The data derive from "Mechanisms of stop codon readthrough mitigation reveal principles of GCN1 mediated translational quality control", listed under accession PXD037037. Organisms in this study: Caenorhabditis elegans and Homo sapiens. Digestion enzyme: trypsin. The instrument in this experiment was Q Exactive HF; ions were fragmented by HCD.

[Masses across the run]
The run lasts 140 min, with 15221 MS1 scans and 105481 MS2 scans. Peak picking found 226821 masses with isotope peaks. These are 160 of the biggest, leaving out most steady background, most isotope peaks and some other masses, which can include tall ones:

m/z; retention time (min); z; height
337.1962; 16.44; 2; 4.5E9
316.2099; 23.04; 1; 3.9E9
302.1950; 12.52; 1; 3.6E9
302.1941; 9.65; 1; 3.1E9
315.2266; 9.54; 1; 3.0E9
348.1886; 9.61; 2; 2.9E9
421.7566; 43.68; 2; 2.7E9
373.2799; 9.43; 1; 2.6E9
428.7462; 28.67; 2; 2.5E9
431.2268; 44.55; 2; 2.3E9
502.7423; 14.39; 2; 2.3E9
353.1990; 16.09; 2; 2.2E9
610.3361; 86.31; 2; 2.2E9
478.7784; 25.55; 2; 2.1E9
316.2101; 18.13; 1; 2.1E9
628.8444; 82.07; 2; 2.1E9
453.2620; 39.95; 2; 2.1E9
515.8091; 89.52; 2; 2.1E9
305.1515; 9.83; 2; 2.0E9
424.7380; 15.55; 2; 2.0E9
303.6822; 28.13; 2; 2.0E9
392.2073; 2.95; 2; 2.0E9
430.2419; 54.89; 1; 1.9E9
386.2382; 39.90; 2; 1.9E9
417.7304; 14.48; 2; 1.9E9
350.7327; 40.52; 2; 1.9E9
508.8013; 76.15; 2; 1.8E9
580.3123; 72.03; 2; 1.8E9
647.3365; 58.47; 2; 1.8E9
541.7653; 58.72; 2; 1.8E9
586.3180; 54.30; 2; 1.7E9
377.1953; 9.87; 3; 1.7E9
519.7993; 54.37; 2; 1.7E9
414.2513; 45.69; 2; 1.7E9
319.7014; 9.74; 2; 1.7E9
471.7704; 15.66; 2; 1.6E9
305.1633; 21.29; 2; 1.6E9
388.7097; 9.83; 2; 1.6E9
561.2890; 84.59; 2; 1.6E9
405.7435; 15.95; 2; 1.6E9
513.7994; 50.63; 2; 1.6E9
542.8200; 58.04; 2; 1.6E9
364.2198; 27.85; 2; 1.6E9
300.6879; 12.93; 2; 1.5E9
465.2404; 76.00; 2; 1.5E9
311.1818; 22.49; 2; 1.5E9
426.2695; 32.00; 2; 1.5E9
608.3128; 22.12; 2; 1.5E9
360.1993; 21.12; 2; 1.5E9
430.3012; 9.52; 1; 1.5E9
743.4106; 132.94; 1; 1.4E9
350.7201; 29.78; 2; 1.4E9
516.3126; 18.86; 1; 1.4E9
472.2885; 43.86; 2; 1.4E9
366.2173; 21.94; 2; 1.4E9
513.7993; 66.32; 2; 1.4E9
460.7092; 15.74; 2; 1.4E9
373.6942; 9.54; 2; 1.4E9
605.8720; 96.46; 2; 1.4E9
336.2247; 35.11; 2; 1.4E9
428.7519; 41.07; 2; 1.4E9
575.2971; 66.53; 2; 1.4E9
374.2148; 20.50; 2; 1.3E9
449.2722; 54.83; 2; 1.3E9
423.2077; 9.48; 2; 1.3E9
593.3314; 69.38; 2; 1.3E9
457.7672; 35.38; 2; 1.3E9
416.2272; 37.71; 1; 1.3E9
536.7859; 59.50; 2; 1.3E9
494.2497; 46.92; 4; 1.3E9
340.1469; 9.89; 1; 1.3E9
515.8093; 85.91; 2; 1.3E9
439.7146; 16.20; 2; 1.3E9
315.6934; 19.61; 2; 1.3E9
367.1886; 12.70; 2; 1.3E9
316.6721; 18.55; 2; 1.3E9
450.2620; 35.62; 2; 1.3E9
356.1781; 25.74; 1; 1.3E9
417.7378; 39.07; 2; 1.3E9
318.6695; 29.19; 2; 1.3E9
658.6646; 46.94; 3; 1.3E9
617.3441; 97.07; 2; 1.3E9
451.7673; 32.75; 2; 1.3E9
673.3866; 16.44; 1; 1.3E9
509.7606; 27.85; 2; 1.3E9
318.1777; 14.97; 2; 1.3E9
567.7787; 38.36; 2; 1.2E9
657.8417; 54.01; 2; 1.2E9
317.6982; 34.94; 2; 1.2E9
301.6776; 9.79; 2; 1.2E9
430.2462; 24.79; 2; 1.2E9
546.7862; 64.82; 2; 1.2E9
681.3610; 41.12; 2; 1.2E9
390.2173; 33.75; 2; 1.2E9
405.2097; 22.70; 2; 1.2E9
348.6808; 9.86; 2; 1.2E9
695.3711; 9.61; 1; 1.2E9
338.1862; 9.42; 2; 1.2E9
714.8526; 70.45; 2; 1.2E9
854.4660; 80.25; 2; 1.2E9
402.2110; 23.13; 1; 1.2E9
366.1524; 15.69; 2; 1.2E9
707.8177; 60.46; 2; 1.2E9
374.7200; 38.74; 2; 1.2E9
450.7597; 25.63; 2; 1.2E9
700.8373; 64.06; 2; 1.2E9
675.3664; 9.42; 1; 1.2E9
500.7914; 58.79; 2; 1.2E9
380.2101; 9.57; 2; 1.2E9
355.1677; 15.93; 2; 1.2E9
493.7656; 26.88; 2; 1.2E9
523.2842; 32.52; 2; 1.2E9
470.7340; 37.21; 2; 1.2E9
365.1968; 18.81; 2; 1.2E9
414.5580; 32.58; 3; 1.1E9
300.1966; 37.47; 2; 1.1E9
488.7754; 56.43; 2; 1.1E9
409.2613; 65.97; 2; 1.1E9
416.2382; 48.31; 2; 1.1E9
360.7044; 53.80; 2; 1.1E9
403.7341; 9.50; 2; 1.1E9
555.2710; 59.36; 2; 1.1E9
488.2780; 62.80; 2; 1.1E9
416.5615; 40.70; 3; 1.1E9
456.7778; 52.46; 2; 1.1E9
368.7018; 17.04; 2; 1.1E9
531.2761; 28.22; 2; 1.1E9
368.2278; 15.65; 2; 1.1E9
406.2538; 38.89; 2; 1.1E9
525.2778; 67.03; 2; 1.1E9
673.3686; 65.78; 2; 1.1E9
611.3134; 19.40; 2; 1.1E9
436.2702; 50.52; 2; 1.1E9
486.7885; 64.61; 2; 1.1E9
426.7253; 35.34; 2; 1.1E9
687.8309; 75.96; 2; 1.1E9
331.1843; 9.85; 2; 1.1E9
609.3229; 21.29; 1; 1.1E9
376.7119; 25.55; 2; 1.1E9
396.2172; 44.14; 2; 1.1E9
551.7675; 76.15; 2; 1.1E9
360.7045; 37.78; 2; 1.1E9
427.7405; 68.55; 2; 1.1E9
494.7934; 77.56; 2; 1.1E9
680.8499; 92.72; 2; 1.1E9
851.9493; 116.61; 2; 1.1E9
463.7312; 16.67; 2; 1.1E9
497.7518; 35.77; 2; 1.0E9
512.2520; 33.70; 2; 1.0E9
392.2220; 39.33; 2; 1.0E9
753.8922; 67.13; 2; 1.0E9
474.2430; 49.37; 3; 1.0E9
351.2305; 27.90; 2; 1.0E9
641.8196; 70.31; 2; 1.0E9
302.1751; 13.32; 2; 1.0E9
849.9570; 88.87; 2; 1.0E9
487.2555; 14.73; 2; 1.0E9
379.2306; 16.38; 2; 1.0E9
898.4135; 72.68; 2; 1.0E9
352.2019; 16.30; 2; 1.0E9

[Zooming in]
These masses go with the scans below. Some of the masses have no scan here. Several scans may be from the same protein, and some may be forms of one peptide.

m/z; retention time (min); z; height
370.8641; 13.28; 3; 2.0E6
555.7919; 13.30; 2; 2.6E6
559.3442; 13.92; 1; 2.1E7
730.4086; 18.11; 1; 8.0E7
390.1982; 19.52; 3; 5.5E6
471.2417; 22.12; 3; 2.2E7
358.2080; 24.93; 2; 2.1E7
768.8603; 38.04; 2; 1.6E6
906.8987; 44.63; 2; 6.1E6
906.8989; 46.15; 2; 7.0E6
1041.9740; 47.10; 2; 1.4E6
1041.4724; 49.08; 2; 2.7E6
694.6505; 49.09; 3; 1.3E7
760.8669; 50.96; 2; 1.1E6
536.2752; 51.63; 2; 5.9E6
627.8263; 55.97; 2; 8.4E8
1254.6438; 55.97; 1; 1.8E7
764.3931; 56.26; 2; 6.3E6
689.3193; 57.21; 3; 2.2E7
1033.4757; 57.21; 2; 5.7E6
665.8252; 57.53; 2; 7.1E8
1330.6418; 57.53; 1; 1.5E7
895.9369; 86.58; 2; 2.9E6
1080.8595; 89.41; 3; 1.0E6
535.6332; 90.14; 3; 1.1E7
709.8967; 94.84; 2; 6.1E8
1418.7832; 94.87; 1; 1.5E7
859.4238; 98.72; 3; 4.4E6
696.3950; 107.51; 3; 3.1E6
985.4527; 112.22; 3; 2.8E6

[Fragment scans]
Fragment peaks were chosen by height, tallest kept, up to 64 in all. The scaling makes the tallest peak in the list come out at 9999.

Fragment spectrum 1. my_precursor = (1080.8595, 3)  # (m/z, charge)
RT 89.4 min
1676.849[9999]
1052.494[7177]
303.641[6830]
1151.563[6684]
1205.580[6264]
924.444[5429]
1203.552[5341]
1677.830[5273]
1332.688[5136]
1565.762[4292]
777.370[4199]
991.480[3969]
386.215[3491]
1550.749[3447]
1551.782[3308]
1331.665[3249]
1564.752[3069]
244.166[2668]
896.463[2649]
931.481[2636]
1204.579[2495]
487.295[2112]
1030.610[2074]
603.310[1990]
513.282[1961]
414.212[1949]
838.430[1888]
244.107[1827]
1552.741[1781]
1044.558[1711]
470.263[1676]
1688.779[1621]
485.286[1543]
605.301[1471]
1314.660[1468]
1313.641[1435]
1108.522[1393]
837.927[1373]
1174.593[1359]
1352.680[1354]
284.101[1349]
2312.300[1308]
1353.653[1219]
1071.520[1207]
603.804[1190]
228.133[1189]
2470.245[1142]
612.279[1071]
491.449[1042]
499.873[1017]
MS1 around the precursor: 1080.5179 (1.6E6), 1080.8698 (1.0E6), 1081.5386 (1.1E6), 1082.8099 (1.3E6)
Peak annotations: 896.463 [y7]; 1108.522 [y9]; 1205.580 [y10]; 603.310 [y10++]; 1352.680 [y11]; 1550.749 [y13]; 605.301 [b5]; 991.480 [b9]; 1203.552 [b11]; 1688.779 [b15]; 1071.520 [b10-NH3]
Candidate: RYLGDASVEPDPLQM[+15.9949]PTFPPDYGFPERK as its M+2 isotope, 90%
Protein: NADH dehydrogenase [ubiquinone] 1 beta subcomplex subunit 7 (NDUFB7, P17568, Homo sapiens)

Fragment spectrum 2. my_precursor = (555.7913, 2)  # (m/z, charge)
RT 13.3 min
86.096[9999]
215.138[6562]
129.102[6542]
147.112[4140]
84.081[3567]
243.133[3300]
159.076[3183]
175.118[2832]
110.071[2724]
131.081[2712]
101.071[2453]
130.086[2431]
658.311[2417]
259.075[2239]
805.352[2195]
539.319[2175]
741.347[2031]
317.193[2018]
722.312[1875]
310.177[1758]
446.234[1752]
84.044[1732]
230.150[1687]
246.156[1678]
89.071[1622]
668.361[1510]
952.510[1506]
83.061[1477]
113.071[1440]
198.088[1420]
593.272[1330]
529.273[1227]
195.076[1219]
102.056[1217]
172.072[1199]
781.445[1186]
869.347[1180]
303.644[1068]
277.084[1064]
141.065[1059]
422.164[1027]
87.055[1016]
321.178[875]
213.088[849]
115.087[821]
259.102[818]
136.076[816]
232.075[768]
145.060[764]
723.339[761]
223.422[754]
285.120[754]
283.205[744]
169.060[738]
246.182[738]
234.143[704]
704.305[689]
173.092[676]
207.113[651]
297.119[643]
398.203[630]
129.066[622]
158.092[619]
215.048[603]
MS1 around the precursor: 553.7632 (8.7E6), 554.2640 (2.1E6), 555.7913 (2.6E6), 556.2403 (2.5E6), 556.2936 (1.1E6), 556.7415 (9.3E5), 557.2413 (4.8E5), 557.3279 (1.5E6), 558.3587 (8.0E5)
Peak annotations: 147.112 [y1]; 310.177 [y2]; 539.319 [y4]; 668.361 [y5]; 781.445 [y6]; 952.510 [y8]; 159.076 [b2]; 129.102 [y1-H2O]; 130.086 [y1-NH3]; 141.065 [b2-H2O]; 198.088 [b3-H2O]; 131.081 [a2]; 259.102 [int(SGN)]; 84.044 [imm(E-H2O)]; 84.081 [imm(K-NH3)]; 86.096 [imm(L/I)]; 87.055 [imm(N)]; 102.056 [imm(E)]; 136.076 [imm(Y)]
Candidate: ASGNLETKYK, 99%
Protein: Non-selective voltage-gated ion channel VDAC3 (VDAC3, Q9Y277, Homo sapiens)
Probably co-isolated: LEM[+15.9949]EM[+15.9949]EAAR, charge 2, m/z 556.24; its peaks: 175.118 [y1]; 243.133 [b2]; 246.156 [y2]; 317.193 [y3]; 446.234 [y4]; 593.272 [y5]; 722.312 [y6]; 869.347 [y7]

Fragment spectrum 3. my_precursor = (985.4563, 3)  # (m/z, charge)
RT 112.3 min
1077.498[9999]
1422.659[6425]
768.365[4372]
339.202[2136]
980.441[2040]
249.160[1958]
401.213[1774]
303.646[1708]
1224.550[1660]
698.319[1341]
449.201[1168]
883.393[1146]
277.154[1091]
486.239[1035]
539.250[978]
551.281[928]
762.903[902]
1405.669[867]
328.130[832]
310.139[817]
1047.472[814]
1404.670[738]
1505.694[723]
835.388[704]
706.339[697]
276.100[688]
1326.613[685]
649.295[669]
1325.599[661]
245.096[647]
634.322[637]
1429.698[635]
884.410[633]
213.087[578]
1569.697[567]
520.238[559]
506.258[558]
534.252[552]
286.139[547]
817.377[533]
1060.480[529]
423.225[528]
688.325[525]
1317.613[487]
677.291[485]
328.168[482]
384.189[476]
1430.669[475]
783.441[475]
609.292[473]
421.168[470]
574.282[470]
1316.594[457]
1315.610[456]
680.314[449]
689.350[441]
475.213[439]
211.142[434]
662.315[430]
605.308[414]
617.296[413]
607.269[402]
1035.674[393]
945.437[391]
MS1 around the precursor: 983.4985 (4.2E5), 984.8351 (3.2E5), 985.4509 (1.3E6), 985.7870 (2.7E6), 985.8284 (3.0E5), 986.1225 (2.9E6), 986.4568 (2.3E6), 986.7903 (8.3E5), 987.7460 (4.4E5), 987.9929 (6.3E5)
Peak annotations: 401.213 [y3]; 605.308 [y5]; 768.365 [y6]; 883.393 [y7]; 980.441 [y8]; 1077.498 [y9]; 539.250 [y9++]; 1224.550 [y10]; 1325.599 [y11]; 1422.659 [y12]; 1569.697 [y13]; 1060.480 [y18++]; 277.154 [b2]; 449.201 [b4]; 520.238 [b5]; 607.269 [b6]; 706.339 [b7]; 835.388 [b8]; 1047.472 [b10]; 384.189 [y3-NH3]; 1404.670 [y12-H2O]; 1505.694 [y13-CH4SO]; 945.437 [y16-H2O++]; 688.325 [b7-H2O]; 817.377 [b8-H2O]; 249.160 [a2]; 211.142 [int(PL)]; 213.087 [int(PD)]; 245.096 [int(M[+15.9949]P)]; 276.100 [int(QM[+15.9949])]; 286.139 [int(LGD)]; 310.139 [int(PDP)]; 339.202 [int(PLQ)]; 423.225 [int(PDPL)]; 486.239 [int(PLQM[+15.9949])]; 551.281 [int(PDPLQ)]; 677.291 [int(PPDYGF)]; 698.319 [int(PDPLQM[+15.9949])]; 1326.613 [y11 isotope]; 1405.669 [y12-H2O isotope]
Candidate: YLGDASVEPDPLQM[+15.9949]PTFPPDYGFPER, 99%
Protein: NADH dehydrogenase [ubiquinone] 1 beta subcomplex subunit 7 (NDUFB7, P17568, Homo sapiens)

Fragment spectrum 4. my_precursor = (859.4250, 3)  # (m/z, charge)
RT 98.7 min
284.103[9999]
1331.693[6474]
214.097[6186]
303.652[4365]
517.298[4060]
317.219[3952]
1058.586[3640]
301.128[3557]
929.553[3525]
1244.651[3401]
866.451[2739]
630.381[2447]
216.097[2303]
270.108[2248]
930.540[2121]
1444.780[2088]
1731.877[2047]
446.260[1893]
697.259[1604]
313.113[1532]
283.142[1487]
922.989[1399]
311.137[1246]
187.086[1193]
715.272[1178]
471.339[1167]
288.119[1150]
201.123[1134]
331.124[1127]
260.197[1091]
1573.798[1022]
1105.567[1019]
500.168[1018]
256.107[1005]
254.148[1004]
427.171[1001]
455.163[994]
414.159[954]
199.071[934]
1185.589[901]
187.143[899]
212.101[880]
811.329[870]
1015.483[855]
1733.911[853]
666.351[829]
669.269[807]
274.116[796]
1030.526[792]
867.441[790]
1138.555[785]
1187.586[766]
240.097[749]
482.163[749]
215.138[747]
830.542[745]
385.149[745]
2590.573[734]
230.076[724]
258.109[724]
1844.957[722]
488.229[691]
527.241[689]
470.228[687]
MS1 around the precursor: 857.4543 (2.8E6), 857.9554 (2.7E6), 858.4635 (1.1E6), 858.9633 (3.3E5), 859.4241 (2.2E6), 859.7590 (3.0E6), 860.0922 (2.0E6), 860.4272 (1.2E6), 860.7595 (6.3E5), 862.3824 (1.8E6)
Peak annotations: 260.197 [y2]; 317.219 [y3]; 446.260 [y4]; 517.298 [y5]; 630.381 [y6]; 929.553 [y8]; 1058.586 [y9]; 1244.651 [y10]; 1331.693 [y11]; 666.351 [y11++]; 1444.780 [y12]; 1573.798 [y13]; 1731.877 [y15]; 866.451 [y15++]; 1844.957 [y16]; 922.989 [y16++]; 1030.526 [y18++]; 1138.555 [y20++]; 301.128 [b2]; 284.103 [b2-NH3]; 385.149 [b3-NH3]; 500.168 [b4-NH3]; 715.272 [b6-NH3]; 187.143 [int(TL-CO)]; 201.123 [int(IS)]; 215.138 [int(TL)]; 216.097 [int(NT)]; 230.076 [int(DN)]; 240.097 [int(AEG-H2O)]; 256.107 [int(SW-H2O)]; 258.109 [int(AEG)]; 270.108 [int(GTE-H2O)]; 274.116 [int(SW)]; 288.119 [int(GTE)]; 313.113 [int(NTD-H2O)]; 331.124 [int(NTD)]
Candidate: WNTDNTLGTEISWENK[+57.0215]LAEGLK, 75%; else none of these, 25%
Protein: Non-selective voltage-gated ion channel VDAC3 (VDAC3, Q9Y277, Homo sapiens), if the peptide is right

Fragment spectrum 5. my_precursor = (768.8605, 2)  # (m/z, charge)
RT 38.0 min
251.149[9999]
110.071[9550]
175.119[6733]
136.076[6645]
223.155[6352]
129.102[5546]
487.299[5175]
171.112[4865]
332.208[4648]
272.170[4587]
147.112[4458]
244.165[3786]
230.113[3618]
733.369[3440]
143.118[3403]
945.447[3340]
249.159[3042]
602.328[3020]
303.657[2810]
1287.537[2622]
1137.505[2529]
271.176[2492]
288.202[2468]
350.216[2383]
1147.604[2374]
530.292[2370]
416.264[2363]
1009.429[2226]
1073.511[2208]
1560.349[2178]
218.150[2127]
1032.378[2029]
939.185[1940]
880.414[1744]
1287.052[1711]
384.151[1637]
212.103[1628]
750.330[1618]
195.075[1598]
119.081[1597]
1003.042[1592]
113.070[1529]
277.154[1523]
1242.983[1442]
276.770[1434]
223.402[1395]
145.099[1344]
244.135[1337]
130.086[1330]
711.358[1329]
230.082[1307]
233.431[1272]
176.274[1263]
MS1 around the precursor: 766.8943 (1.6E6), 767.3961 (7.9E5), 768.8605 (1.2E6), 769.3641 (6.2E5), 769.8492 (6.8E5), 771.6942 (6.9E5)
Peak annotations: 175.119 [y1]; 288.202 [y2]; 416.264 [y3]; 487.299 [y4]; 602.328 [y5]; 733.369 [y6]; 880.414 [y7]; 1009.429 [y8]; 1137.505 [y9]; 171.112 [b2]; 271.176 [y2-NH3]; 945.447 [y8-CH4SO]; 1073.511 [y9-CH4SO]; 143.118 [a2]; 244.165 [a3]
Candidate: VATQQEM[+15.9949]MDAQLR, 95%
Protein: NADH dehydrogenase [ubiquinone] 1 beta subcomplex subunit 7 (NDUFB7, P17568, Homo sapiens)

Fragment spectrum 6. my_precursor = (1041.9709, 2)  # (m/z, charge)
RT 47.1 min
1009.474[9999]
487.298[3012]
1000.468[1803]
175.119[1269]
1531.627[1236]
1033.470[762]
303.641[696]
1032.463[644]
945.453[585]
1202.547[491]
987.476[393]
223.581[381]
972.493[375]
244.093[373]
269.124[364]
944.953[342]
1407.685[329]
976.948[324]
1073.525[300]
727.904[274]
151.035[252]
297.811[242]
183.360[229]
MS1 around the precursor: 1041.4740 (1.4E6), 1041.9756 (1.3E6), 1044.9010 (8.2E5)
Peak annotations: 175.119 [y1]; 487.298 [y4]; 976.948 [y16++]; 945.453 [b8]; 1073.525 [b9]; 1202.547 [b10]; 944.953 [y16-CH4SO++]; 269.124 [b2-NH3]; 1009.474 [prec-CH4SO++]; 1032.463 [prec-H2O++]
Candidate: EREMVATQQEMM[+15.9949]DAQLR as its M+1 isotope, 45%; else EREMVATQQEM[+15.9949]MDAQLR as its M+1 isotope, 45%
Protein: NADH dehydrogenase [ubiquinone] 1 beta subcomplex subunit 7 (NDUFB7, P17568, Homo sapiens)

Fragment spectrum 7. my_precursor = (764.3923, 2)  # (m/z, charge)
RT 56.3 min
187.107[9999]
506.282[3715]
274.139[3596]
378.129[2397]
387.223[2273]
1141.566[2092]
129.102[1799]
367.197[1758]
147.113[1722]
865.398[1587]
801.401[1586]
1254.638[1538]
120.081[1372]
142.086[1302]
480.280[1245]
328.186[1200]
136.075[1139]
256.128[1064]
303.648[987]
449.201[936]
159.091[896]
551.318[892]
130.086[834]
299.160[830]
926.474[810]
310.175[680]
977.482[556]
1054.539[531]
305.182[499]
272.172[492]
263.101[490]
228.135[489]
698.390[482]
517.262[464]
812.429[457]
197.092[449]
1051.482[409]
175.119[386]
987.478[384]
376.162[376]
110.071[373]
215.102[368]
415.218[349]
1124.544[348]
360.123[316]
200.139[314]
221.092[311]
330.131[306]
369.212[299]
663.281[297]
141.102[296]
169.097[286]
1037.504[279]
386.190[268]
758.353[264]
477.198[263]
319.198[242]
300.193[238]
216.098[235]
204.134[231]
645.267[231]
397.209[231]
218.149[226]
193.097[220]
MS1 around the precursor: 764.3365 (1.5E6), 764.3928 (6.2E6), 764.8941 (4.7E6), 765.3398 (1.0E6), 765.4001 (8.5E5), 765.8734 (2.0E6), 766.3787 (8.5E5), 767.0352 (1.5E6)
Peak annotations: 147.113 [y1]; 310.175 [y2]; 367.197 [y3]; 480.280 [y4]; 551.318 [y5]; 698.390 [y6]; 812.429 [y7]; 926.474 [y8]; 1054.539 [y9]; 1141.566 [y10]; 1254.638 [y11]; 274.139 [b2]; 387.223 [b3]; 129.102 [y1-H2O]; 130.086 [y1-NH3]; 1037.504 [y9-NH3]; 1124.544 [y10-NH3]; 256.128 [b2-H2O]; 369.212 [b3-H2O]; 376.162 [int(NNF)]; 120.081 [imm(F)]; 136.075 [imm(Y)]
Candidate: SK[+58.0055]LSQNNFALGYK, 75%; else none of these, 25%
Protein: Non-selective voltage-gated ion channel VDAC3 (VDAC3, Q9Y277, Homo sapiens), if the peptide is right

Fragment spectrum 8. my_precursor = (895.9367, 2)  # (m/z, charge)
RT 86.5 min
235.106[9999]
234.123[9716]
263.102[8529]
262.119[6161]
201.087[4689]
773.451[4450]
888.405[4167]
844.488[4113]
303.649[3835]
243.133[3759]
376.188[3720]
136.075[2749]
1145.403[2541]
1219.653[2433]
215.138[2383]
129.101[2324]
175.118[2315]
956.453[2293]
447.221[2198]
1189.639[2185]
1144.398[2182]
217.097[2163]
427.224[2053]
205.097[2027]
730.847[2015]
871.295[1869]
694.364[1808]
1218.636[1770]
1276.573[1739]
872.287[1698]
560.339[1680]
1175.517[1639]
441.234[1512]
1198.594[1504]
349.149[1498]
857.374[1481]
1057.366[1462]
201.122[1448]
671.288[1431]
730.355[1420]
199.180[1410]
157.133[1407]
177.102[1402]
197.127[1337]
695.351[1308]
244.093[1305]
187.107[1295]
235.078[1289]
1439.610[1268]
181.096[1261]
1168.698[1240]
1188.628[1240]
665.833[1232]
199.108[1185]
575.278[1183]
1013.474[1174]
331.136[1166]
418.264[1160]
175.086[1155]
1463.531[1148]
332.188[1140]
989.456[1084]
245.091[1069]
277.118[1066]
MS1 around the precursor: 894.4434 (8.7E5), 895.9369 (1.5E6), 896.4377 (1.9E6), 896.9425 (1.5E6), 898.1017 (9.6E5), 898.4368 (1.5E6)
Peak annotations: 332.188 [y3]; 262.119 [b2]; 349.149 [b3]; 671.288 [b7]; 857.374 [b8]; 956.453 [b9]; 1013.474 [b10]; 665.833 [b13++]; 730.355 [b14++]; 201.087 [y2-H2O]; 245.091 [b2-NH3]; 331.136 [b3-H2O]; 234.123 [a2]; 447.221 [int(LGFE)]
Candidate: NFSAGGHK[+58.0055]VGLGFELEA, 75%; else none of these, 25%
Protein: Non-selective voltage-gated ion channel VDAC3 (VDAC3, Q9Y277, Homo sapiens), if the peptide is right

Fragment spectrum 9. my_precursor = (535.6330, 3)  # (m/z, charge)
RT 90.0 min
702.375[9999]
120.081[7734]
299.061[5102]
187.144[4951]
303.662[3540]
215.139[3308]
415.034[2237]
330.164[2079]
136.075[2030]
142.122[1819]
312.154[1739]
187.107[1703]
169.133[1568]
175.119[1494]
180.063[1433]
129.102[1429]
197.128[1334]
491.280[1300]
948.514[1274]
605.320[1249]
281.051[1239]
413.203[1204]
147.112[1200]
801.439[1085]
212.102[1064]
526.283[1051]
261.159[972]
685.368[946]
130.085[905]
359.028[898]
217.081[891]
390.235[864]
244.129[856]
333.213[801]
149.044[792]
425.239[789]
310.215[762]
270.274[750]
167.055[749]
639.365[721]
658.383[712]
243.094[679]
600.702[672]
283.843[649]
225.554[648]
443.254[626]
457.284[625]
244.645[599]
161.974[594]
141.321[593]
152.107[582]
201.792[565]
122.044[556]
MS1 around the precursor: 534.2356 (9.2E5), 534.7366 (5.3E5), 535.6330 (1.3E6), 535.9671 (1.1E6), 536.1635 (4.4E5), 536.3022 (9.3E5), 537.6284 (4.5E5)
Peak annotations: 147.112 [y1]; 333.213 [y2]; 390.235 [y3]; 491.280 [y4]; 605.320 [y5]; 702.375 [y6]; 801.439 [y7]; 948.514 [y8]; 215.139 [b2]; 443.254 [b4]; 129.102 [y1-H2O]; 130.085 [y1-NH3]; 187.107 [y3-NH3++]; 197.128 [b2-H2O]; 310.215 [b3-H2O]; 425.239 [b4-H2O]; 526.283 [b5-H2O]; 639.365 [b6-H2O]; 187.144 [a2]; 212.102 [int(PN)]; 217.081 [int(DT)]; 244.129 [int(GK[+58.0055])]; 261.159 [int(IF)]; 312.154 [int(TLD-H2O)]; 330.164 [int(TLD)]; 120.081 [imm(F)]
Candidate: LTLDTIFVPNTGK[+58.0055]K, 75%; else none of these, 25%
Protein: Non-selective voltage-gated ion channel VDAC3 (VDAC3, Q9Y277, Homo sapiens), if the peptide is right

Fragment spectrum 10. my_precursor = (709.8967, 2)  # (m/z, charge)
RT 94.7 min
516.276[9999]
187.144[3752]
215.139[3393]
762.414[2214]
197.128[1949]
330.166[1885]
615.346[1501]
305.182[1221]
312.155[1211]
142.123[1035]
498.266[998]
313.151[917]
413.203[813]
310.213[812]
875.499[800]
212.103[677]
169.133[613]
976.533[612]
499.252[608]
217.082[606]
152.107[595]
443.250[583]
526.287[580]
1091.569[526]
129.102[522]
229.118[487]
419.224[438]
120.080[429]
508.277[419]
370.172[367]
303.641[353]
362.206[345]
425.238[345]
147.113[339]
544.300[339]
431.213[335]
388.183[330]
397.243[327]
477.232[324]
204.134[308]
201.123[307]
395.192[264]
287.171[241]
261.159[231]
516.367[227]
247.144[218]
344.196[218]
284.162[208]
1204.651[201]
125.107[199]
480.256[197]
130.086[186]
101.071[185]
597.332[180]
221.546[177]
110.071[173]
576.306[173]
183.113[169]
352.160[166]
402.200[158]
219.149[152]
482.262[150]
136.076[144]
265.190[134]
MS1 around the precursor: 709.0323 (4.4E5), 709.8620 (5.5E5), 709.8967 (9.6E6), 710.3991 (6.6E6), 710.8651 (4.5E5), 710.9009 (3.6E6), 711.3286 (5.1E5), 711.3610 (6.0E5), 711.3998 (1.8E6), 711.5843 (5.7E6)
Peak annotations: 147.113 [y1]; 204.134 [y2]; 305.182 [y3]; 419.224 [y4]; 516.276 [y5]; 615.346 [y6]; 762.414 [y7]; 875.499 [y8]; 1091.569 [y10]; 1204.651 [y11]; 215.139 [b2]; 443.250 [b4]; 544.300 [b5]; 129.102 [y1-H2O]; 130.086 [y1-NH3]; 287.171 [y3-H2O]; 402.200 [y4-NH3]; 498.266 [y5-H2O]; 499.252 [y5-NH3]; 597.332 [y6-H2O]; 197.128 [b2-H2O]; 310.213 [b3-H2O]; 425.238 [b4-H2O]; 526.287 [b5-H2O]; 187.144 [a2]; 201.123 [int(LD-CO)]; 212.103 [int(PN)]; 217.082 [int(DT)]; 219.149 [int(FV-CO)]; 229.118 [int(LD)]; 247.144 [int(FV)]; 261.159 [int(IF)]; 312.155 [int(TLD-H2O)]; 313.151 [int(PNT)]; 330.166 [int(TLD)]; 344.196 [int(FVP)]; 362.206 [int(TIF)]; 370.172 [int(PNTG)]; 431.213 [int(TLDT)]; 477.232 [int(DTIF)]; 120.080 [imm(F)]
Candidate: LTLDTIFVPNTGK, 99%
Protein: Non-selective voltage-gated ion channel VDAC3 (VDAC3, Q9Y277, Homo sapiens)

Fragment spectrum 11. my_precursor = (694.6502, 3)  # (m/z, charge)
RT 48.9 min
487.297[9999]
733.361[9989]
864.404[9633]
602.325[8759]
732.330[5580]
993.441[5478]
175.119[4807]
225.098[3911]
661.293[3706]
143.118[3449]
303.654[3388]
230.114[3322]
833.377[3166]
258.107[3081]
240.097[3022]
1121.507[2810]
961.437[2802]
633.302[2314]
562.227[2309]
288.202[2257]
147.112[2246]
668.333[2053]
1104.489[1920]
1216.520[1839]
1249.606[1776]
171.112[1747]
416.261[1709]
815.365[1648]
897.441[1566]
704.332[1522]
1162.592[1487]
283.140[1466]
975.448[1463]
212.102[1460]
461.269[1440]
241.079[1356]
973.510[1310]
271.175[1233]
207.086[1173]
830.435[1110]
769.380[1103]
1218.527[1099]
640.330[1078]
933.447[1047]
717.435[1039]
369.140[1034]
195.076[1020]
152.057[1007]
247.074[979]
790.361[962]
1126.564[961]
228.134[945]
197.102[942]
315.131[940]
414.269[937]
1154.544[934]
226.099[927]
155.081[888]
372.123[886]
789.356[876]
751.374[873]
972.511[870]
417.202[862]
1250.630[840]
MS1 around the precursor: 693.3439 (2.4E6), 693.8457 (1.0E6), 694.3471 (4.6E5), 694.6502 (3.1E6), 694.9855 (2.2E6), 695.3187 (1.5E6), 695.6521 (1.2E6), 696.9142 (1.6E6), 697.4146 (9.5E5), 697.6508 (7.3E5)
Compared with scan 5, the neutral mass is about 545.22 Da heavier. The peaks in common include scan 5's y1, y2, y3, y4, y5 and y6.
Peak annotations: 175.119 [y1]; 288.202 [y2]; 416.261 [y3]; 487.297 [y4]; 602.325 [y5]; 733.361 [y6]; 864.404 [y7]; 993.441 [y8]; 1121.507 [y9]; 562.227 [b4]; 661.293 [b5]; 732.330 [b6]; 833.377 [b7]; 961.437 [b8]; 1218.527 [b10]; 271.175 [y2-NH3]; 975.448 [y8-H2O]; 1104.489 [y9-NH3]; 668.333 [b6-CH4SO]; 769.380 [b7-CH4SO]; 815.365 [b7-H2O]; 897.441 [b8-CH4SO]; 1154.544 [b10-CH4SO]; 633.302 [a5]; 704.332 [a6]; 933.447 [a8]; 143.118 [int(VA-CO)]; 171.112 [int(VA)]; 212.102 [int(TQ-H2O)]; 230.114 [int(TQ)]; 240.097 [int(QE-H2O)]; 247.074 [int(MD)]; 258.107 [int(QE)]; 315.131 [int(DAQ)]
Candidate: EREM[+15.9949]VATQQEMMDAQLR, 99%
Protein: NADH dehydrogenase [ubiquinone] 1 beta subcomplex subunit 7 (NDUFB7, P17568, Homo sapiens)

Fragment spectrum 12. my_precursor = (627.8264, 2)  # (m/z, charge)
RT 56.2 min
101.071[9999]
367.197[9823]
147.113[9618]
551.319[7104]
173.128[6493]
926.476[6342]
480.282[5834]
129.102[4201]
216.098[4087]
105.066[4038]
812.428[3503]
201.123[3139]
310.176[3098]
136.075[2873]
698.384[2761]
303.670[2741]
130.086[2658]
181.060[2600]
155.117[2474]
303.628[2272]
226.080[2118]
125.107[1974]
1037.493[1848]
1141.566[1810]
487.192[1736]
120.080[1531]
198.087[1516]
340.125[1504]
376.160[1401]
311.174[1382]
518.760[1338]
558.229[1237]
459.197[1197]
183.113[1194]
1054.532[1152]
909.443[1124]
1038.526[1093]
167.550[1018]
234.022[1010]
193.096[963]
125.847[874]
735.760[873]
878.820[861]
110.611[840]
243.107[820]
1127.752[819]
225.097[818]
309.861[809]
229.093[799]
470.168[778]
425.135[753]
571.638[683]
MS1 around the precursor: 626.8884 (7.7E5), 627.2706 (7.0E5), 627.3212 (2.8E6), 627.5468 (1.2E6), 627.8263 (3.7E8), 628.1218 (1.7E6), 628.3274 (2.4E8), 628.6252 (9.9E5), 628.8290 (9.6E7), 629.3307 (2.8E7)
Peak annotations: 147.113 [y1]; 310.176 [y2]; 367.197 [y3]; 480.282 [y4]; 551.319 [y5]; 698.384 [y6]; 812.428 [y7]; 926.476 [y8]; 1054.532 [y9]; 1141.566 [y10]; 201.123 [b2]; 129.102 [y1-H2O]; 130.086 [y1-NH3]; 909.443 [y8-NH3]; 183.113 [b2-H2O]; 311.174 [b3-H2O]; 173.128 [a2]; 198.087 [int(SQ-H2O)]; 216.098 [int(SQ)]; 229.093 [int(NN)]; 243.107 [int(QN)]; 376.160 [int(NNF)]; 101.071 [imm(Q)]; 120.080 [imm(F)]; 136.075 [imm(Y)]
Candidate: LSQNNFALGYK, 99%
Protein: Non-selective voltage-gated ion channel VDAC3 (VDAC3, Q9Y277, Homo sapiens)

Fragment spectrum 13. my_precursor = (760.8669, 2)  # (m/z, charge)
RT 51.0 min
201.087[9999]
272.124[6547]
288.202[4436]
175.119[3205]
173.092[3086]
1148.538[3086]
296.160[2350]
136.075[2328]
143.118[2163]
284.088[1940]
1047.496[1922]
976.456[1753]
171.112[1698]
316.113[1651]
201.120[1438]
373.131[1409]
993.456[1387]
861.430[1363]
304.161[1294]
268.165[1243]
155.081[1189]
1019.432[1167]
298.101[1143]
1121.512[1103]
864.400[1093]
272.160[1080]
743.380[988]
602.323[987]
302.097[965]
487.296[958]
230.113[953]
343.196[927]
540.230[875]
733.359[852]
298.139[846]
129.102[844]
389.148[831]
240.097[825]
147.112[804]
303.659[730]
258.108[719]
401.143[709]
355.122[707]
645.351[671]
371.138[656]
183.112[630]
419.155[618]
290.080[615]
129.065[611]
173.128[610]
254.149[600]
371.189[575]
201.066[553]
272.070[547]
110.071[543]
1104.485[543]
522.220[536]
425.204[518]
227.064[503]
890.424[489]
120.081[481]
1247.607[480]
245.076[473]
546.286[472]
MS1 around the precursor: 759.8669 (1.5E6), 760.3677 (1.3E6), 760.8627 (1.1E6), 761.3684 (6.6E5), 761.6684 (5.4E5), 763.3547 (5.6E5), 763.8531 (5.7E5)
Against scan 5, the neutral mass is about 15.99 Da lighter. The peaks in common include that scan's b2, y1, y2, y4, y5 and y6. Shifted by that mass: that scan's y8 to 993.456, y9 to 1121.512.
Peak annotations: 175.119 [y1]; 288.202 [y2]; 487.296 [y4]; 602.323 [y5]; 733.359 [y6]; 864.400 [y7]; 993.456 [y8]; 1121.512 [y9]; 171.112 [b2]; 272.160 [b3]; 1104.485 [y9-NH3]; 254.149 [b3-H2O]; 143.118 [a2]; 371.138 [int(QEM-H2O)]; 389.148 [int(QEM)]
Candidate: VATQQEMMDAQLR, 90%
Protein: NADH dehydrogenase [ubiquinone] 1 beta subcomplex subunit 7 (NDUFB7, P17568, Homo sapiens)

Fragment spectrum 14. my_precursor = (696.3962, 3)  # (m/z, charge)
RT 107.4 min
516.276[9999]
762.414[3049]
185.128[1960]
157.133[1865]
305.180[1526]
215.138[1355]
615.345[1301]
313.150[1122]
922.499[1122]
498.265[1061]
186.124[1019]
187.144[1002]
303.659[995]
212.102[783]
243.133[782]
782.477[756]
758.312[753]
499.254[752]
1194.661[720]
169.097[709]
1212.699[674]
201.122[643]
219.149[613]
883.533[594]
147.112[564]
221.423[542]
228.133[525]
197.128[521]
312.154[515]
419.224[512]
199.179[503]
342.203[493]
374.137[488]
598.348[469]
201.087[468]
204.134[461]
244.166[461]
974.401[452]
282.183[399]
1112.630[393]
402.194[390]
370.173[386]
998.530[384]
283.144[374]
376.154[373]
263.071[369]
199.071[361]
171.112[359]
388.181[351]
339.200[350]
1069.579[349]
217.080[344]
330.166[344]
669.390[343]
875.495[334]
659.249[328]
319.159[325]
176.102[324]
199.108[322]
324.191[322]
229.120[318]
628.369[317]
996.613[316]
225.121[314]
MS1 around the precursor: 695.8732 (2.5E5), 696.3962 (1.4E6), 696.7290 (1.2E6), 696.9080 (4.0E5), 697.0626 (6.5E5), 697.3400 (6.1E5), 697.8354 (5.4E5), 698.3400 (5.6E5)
Relative to scan 10, this peptide measures about 668.39 Da heavier. Shared peaks include that scan's y1, y2, y3, y4, y5, y6, y7 and y8.
Peak annotations: 147.112 [y1]; 204.134 [y2]; 305.180 [y3]; 419.224 [y4]; 516.276 [y5]; 615.345 [y6]; 762.414 [y7]; 875.495 [y8]; 185.128 [b2]; 669.390 [b6]; 782.477 [b7]; 996.613 [b9]; 186.124 [y2-H2O]; 402.194 [y4-NH3]; 498.265 [y5-H2O]; 499.254 [y5-NH3]; 1194.661 [b11-H2O]; 157.133 [a2]; 171.112 [int(GL)]; 187.144 [int(LT-CO)]; 197.128 [int(VP)]; 199.071 [int(DT-H2O)]; 201.087 [int(AE)]; 212.102 [int(PN)]; 215.138 [int(LT)]; 217.080 [int(DT)]; 312.154 [int(TLD-H2O)]; 313.150 [int(PNT)]; 330.166 [int(TLD)]; 370.173 [int(PNTG)]
Candidate: LAEGLK[+57.0215]LTLDTIFVPNTGK, 70%; else none of these, 30%
Protein: Non-selective voltage-gated ion channel VDAC3 (VDAC3, Q9Y277, Homo sapiens), if the peptide is right

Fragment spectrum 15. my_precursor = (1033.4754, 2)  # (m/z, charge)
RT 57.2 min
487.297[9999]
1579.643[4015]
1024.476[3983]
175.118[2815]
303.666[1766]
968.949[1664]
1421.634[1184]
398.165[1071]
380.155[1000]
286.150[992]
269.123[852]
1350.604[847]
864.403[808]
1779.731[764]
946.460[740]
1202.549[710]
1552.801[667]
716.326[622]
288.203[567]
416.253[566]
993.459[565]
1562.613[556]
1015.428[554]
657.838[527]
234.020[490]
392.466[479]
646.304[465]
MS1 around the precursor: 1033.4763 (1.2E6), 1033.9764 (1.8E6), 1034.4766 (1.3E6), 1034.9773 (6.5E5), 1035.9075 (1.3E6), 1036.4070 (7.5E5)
Against scan 11, the neutral mass is about 15.99 Da lighter. The peaks in common include scan 11's y1, y2, y4, y7 and y8. Shifted by that mass: scan 11's b6 to 716.326, b10 to 1202.549.
Peak annotations: 175.118 [y1]; 288.203 [y2]; 487.297 [y4]; 864.403 [y7]; 993.459 [y8]; 1350.604 [y11]; 1421.634 [y12]; 968.949 [y16++]; 286.150 [b2]; 716.326 [b6]; 1202.549 [b10]; 1579.643 [b13]; 269.123 [b2-NH3]; 398.165 [b3-NH3]; 1562.613 [b13-NH3]; 1024.476 [prec-H2O++]
Candidate: EREMVATQQEMMDAQLR, 99%
Protein: NADH dehydrogenase [ubiquinone] 1 beta subcomplex subunit 7 (NDUFB7, P17568, Homo sapiens)

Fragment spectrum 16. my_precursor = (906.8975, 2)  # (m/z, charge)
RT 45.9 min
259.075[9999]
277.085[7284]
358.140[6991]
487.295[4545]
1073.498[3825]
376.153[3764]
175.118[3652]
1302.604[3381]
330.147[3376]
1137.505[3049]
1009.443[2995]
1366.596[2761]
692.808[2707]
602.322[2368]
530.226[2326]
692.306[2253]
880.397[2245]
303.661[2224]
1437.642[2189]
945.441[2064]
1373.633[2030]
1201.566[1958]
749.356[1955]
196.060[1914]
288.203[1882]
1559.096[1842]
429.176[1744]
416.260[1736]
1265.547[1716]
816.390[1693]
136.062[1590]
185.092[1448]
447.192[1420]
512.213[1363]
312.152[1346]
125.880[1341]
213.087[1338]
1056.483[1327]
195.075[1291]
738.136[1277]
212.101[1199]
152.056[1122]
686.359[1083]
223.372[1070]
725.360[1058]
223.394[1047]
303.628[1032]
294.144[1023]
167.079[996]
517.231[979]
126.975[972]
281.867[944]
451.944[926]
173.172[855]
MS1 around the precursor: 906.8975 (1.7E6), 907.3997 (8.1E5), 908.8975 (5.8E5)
Compared with scan 11, the neutral mass is about 269.15 Da lighter. Shared peaks include that scan's y1, y2, y3, y4 and y5.
Peak annotations: 175.118 [y1]; 288.203 [y2]; 416.260 [y3]; 487.295 [y4]; 602.322 [y5]; 749.356 [y6]; 880.397 [y7]; 1009.443 [y8]; 1137.505 [y9]; 1265.547 [y10]; 1366.596 [y11]; 1437.642 [y12]; 277.085 [b2]; 376.153 [b3]; 447.192 [b4]; 945.441 [y8-CH4SO]; 1073.498 [y9-CH4SO]; 1201.566 [y10-CH4SO]; 1302.604 [y11-CH4SO]; 213.087 [b2-CH4SO]; 259.075 [b2-H2O]; 312.152 [b3-CH4SO]; 358.140 [b3-H2O]; 429.176 [b4-H2O]; 530.226 [b5-H2O]
Candidate: EM[+15.9949]VATQQEMM[+15.9949]DAQLR, 95%; else EM[+15.9949]VATQQEM[+15.9949]MDAQLR, 5%
Protein: NADH dehydrogenase [ubiquinone] 1 beta subcomplex subunit 7 (NDUFB7, P17568, Homo sapiens)

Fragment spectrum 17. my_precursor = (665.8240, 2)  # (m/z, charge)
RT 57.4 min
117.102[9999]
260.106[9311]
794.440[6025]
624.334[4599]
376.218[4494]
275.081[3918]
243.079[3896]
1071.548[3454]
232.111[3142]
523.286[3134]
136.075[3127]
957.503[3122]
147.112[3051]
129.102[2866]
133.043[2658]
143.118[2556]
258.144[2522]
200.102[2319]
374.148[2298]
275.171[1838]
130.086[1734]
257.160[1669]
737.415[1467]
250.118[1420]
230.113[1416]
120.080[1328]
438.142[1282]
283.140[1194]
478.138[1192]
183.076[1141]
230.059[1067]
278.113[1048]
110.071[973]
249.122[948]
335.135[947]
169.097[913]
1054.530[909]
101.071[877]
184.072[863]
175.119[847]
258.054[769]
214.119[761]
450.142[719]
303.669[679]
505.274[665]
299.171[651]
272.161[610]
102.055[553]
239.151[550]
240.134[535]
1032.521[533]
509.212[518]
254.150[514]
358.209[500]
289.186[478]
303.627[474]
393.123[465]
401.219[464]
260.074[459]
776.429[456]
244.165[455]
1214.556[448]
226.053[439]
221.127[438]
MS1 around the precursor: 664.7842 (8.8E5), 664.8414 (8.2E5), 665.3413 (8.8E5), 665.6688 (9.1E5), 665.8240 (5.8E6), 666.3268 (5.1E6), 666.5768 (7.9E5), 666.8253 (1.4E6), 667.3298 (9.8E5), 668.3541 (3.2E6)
Peak annotations: 147.112 [y1]; 275.171 [y2]; 376.218 [y3]; 523.286 [y4]; 624.334 [y5]; 737.415 [y6]; 794.440 [y7]; 957.503 [y8]; 1071.548 [y9]; 260.106 [b2]; 374.148 [b3]; 129.102 [y1-H2O]; 130.086 [y1-NH3]; 257.160 [y2-H2O]; 258.144 [y2-NH3]; 358.209 [y3-H2O]; 505.274 [y4-H2O]; 303.669 [y5-H2O++]; 776.429 [y7-H2O]; 1214.556 [y10-NH3]; 232.111 [a2]; 221.127 [int(TF-CO)]; 230.113 [int(TQ)]; 249.122 [int(TF)]; 250.118 [int(NY-CO)]; 254.150 [int(GLT-H2O)]; 272.161 [int(GLT)]; 275.081 [int(C[+57.0215]N)]; 278.113 [int(NY)]; 335.135 [int(NYG)]; 438.142 [int(C[+57.0215]NY)]; 101.071 [imm(Q)]; 120.080 [imm(F)]; 133.043 [imm(C(cam))]; 136.075 [imm(Y)]
Candidate: VC[+57.0215]NYGLTFTQK, 99%
Protein: Non-selective voltage-gated ion channel VDAC3 (VDAC3, Q9Y277, Homo sapiens)

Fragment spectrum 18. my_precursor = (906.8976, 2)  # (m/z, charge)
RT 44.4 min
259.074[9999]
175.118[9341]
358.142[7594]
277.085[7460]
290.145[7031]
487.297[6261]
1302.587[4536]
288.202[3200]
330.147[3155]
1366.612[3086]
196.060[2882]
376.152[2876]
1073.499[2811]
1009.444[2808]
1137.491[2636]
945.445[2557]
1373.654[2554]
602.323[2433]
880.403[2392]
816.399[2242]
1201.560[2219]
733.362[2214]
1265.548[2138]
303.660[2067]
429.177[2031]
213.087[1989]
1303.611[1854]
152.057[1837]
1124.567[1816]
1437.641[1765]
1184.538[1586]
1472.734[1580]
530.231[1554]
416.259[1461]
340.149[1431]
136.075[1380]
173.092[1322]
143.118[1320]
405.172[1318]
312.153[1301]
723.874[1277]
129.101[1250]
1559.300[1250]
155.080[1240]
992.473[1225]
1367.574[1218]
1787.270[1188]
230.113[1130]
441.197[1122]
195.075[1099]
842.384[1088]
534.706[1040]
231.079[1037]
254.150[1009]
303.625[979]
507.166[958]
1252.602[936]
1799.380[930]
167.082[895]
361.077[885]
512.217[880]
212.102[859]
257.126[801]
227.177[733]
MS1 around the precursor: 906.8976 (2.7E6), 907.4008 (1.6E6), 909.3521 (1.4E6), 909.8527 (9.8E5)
Same precursor as scan 16. A modification may sit on another residue here, which would move the fragments between the two sites. The peaks in common include scan 16's y4, y5, y7, y8, y9, y10, y11 and y12.
Peak annotations: 175.118 [y1]; 288.202 [y2]; 416.259 [y3]; 487.297 [y4]; 602.323 [y5]; 733.362 [y6]; 880.403 [y7]; 1009.444 [y8]; 1137.491 [y9]; 1265.548 [y10]; 1366.612 [y11]; 1437.641 [y12]; 842.384 [y14++]; 277.085 [b2]; 376.152 [b3]; 816.399 [y7-CH4SO]; 945.445 [y8-CH4SO]; 1073.499 [y9-CH4SO]; 1201.560 [y10-CH4SO]; 213.087 [b2-CH4SO]; 259.074 [b2-H2O]; 312.153 [b3-CH4SO]; 358.142 [b3-H2O]; 429.177 [b4-H2O]; 530.231 [b5-H2O]; 155.080 [int(AT-H2O)]; 173.092 [int(AT)]; 212.102 [int(TQ-H2O)]; 230.113 [int(TQ)]; 257.126 [int(QQ)]
Candidate: EM[+15.9949]VATQQEM[+15.9949]MDAQLR, 98%
Protein: NADH dehydrogenase [ubiquinone] 1 beta subcomplex subunit 7 (NDUFB7, P17568, Homo sapiens)

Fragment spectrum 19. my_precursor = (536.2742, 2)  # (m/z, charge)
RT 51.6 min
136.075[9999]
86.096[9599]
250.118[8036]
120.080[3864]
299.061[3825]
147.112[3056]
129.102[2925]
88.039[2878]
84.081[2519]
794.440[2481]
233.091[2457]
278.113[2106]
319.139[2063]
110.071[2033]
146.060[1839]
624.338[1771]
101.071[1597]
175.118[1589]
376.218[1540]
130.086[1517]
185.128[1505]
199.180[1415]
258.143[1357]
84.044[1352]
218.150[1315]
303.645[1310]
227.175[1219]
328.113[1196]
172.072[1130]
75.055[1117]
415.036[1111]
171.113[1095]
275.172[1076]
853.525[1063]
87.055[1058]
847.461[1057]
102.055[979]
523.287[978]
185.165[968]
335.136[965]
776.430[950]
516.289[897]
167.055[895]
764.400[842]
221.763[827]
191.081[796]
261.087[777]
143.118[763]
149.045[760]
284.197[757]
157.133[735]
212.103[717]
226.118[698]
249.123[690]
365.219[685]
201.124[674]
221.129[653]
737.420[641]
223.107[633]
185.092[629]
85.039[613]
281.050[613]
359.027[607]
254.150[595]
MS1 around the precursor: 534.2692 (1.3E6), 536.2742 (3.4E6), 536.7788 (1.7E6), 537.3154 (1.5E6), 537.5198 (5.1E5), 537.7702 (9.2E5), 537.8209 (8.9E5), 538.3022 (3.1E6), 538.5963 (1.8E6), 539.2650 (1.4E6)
Compared with scan 17, the neutral mass is about 259.10 Da lighter. The peaks in common include that scan's y1, y2, y3, y4, y5, y6 and y7.
Peak annotations: 147.112 [y1]; 275.172 [y2]; 376.218 [y3]; 523.287 [y4]; 624.338 [y5]; 737.420 [y6]; 794.440 [y7]; 278.113 [b2]; 335.136 [b3]; 129.102 [y1-H2O]; 130.086 [y1-NH3]; 258.143 [y2-NH3]; 776.430 [y7-H2O]; 261.087 [b2-NH3]; 87.055 [a1]; 250.118 [a2]; 143.118 [int(GL-CO)]; 171.113 [int(GL)]; 221.129 [int(TF-CO)]; 249.123 [int(TF)]; 84.044 [imm(Q-NH3)]; 84.081 [imm(K-NH3)]; 86.096 [imm(L/I)]; 101.071 [imm(Q)]; 120.080 [imm(F)]; 136.075 [imm(Y)]
Candidate: NYGLTFTQK, 99%
Protein: Non-selective voltage-gated ion channel VDAC3 (VDAC3, Q9Y277, Homo sapiens)

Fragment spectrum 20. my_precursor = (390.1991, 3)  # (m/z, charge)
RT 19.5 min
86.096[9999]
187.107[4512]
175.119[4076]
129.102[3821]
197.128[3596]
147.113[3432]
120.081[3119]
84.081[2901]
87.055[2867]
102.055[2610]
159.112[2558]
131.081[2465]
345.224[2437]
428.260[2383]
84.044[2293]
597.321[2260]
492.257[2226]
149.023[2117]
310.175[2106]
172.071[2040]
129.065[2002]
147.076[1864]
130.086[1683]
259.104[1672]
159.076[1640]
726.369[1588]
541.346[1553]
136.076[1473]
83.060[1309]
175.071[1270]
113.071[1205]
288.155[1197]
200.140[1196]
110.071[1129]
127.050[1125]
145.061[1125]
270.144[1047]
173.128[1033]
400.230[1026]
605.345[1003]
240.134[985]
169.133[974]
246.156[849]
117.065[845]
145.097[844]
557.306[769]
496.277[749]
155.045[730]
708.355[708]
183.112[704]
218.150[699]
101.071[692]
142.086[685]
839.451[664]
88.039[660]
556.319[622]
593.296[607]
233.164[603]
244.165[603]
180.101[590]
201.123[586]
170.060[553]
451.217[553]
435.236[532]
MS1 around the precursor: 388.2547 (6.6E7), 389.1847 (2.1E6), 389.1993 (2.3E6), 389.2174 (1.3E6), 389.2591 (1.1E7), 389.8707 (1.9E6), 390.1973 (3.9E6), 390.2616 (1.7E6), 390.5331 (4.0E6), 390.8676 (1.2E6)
Relative to scan 2, the neutral mass is about 58.01 Da heavier. Recurring here: scan 2's b2, y1 and y2. Moved by the same mass: that scan's y4 to 597.321, y5 to 726.369, y6 to 839.451.
Peak annotations: 147.113 [y1]; 310.175 [y2]; 496.277 [y3]; 597.321 [y4]; 726.369 [y5]; 839.451 [y6]; 159.076 [b2]; 129.102 [y1-H2O]; 130.086 [y1-NH3]; 147.076 [y2-NH3++]; 708.355 [y5-H2O]; 131.081 [a2]; 259.104 [int(SGN)]; 451.217 [int(TK[+58.0055]Y)]; 84.044 [imm(E-H2O)]; 84.081 [imm(K-NH3)]; 86.096 [imm(L/I)]; 87.055 [imm(N)]; 102.055 [imm(E)]; 136.076 [imm(Y)]
Candidate: ASGNLETK[+58.0055]YK, 75%; else none of these, 25%
Protein: Non-selective voltage-gated ion channel VDAC3 (VDAC3, Q9Y277, Homo sapiens), if the peptide is right

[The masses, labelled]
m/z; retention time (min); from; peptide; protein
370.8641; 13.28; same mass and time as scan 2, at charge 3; ASGNLETKYK; VDAC3
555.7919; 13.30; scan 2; ASGNLETKYK; VDAC3
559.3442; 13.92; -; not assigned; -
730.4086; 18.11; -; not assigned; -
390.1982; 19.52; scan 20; ASGNLETK[+58.0055]YK (uncertain); VDAC3, if the peptide is right
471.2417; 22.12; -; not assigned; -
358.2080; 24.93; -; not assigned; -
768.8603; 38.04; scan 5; VATQQEM[+15.9949]MDAQLR; NDUFB7
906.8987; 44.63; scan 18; EM[+15.9949]VATQQEM[+15.9949]MDAQLR; NDUFB7
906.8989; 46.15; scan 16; EM[+15.9949]VATQQEMM[+15.9949]DAQLR (site uncertain); NDUFB7
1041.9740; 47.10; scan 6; EREMVATQQEMM[+15.9949]DAQLR as its M+1 isotope (site uncertain); NDUFB7
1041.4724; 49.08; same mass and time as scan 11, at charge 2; EREM[+15.9949]VATQQEMMDAQLR; NDUFB7
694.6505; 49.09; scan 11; EREM[+15.9949]VATQQEMMDAQLR; NDUFB7
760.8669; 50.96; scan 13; VATQQEMMDAQLR; NDUFB7
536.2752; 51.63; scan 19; NYGLTFTQK; VDAC3
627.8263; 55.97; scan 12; LSQNNFALGYK; VDAC3
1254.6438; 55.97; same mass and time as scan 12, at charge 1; LSQNNFALGYK; VDAC3
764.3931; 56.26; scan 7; SK[+58.0055]LSQNNFALGYK (uncertain); VDAC3, if the peptide is right
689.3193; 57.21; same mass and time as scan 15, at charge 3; EREMVATQQEMMDAQLR; NDUFB7
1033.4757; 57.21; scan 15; EREMVATQQEMMDAQLR; NDUFB7
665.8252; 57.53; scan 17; VC[+57.0215]NYGLTFTQK; VDAC3
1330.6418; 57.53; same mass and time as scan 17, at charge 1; VC[+57.0215]NYGLTFTQK; VDAC3
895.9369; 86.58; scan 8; NFSAGGHK[+58.0055]VGLGFELEA (uncertain); VDAC3, if the peptide is right
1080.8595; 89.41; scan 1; RYLGDASVEPDPLQM[+15.9949]PTFPPDYGFPERK as its M+2 isotope; NDUFB7
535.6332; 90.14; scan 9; LTLDTIFVPNTGK[+58.0055]K (uncertain); VDAC3, if the peptide is right
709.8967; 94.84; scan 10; LTLDTIFVPNTGK; VDAC3
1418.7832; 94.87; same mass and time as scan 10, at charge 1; LTLDTIFVPNTGK; VDAC3
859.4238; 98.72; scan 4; WNTDNTLGTEISWENK[+57.0215]LAEGLK (uncertain); VDAC3, if the peptide is right
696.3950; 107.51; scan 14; LAEGLK[+57.0215]LTLDTIFVPNTGK (uncertain); VDAC3, if the peptide is right
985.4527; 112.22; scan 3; YLGDASVEPDPLQM[+15.9949]PTFPPDYGFPER; NDUFB7

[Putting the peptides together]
- Scans 1, 3, 5, 6, 11, 13, 15, 16 and 18: 5 peptides of NADH dehydrogenase [ubiquinone] 1 beta subcomplex subunit 7 (NDUFB7, P17568, Homo sapiens). These scans cover residues 8-52 of its 137 residues.
- Scans 2, 10, 12, 17 and 19: 5 peptides of Non-selective voltage-gated ion channel VDAC3 (VDAC3, Q9Y277, Homo sapiens). These scans cover residues 54-74, 97-109 and 164-174 of its 283 residues. Scans 4, 7, 8, 9, 14 and 20 may belong here too.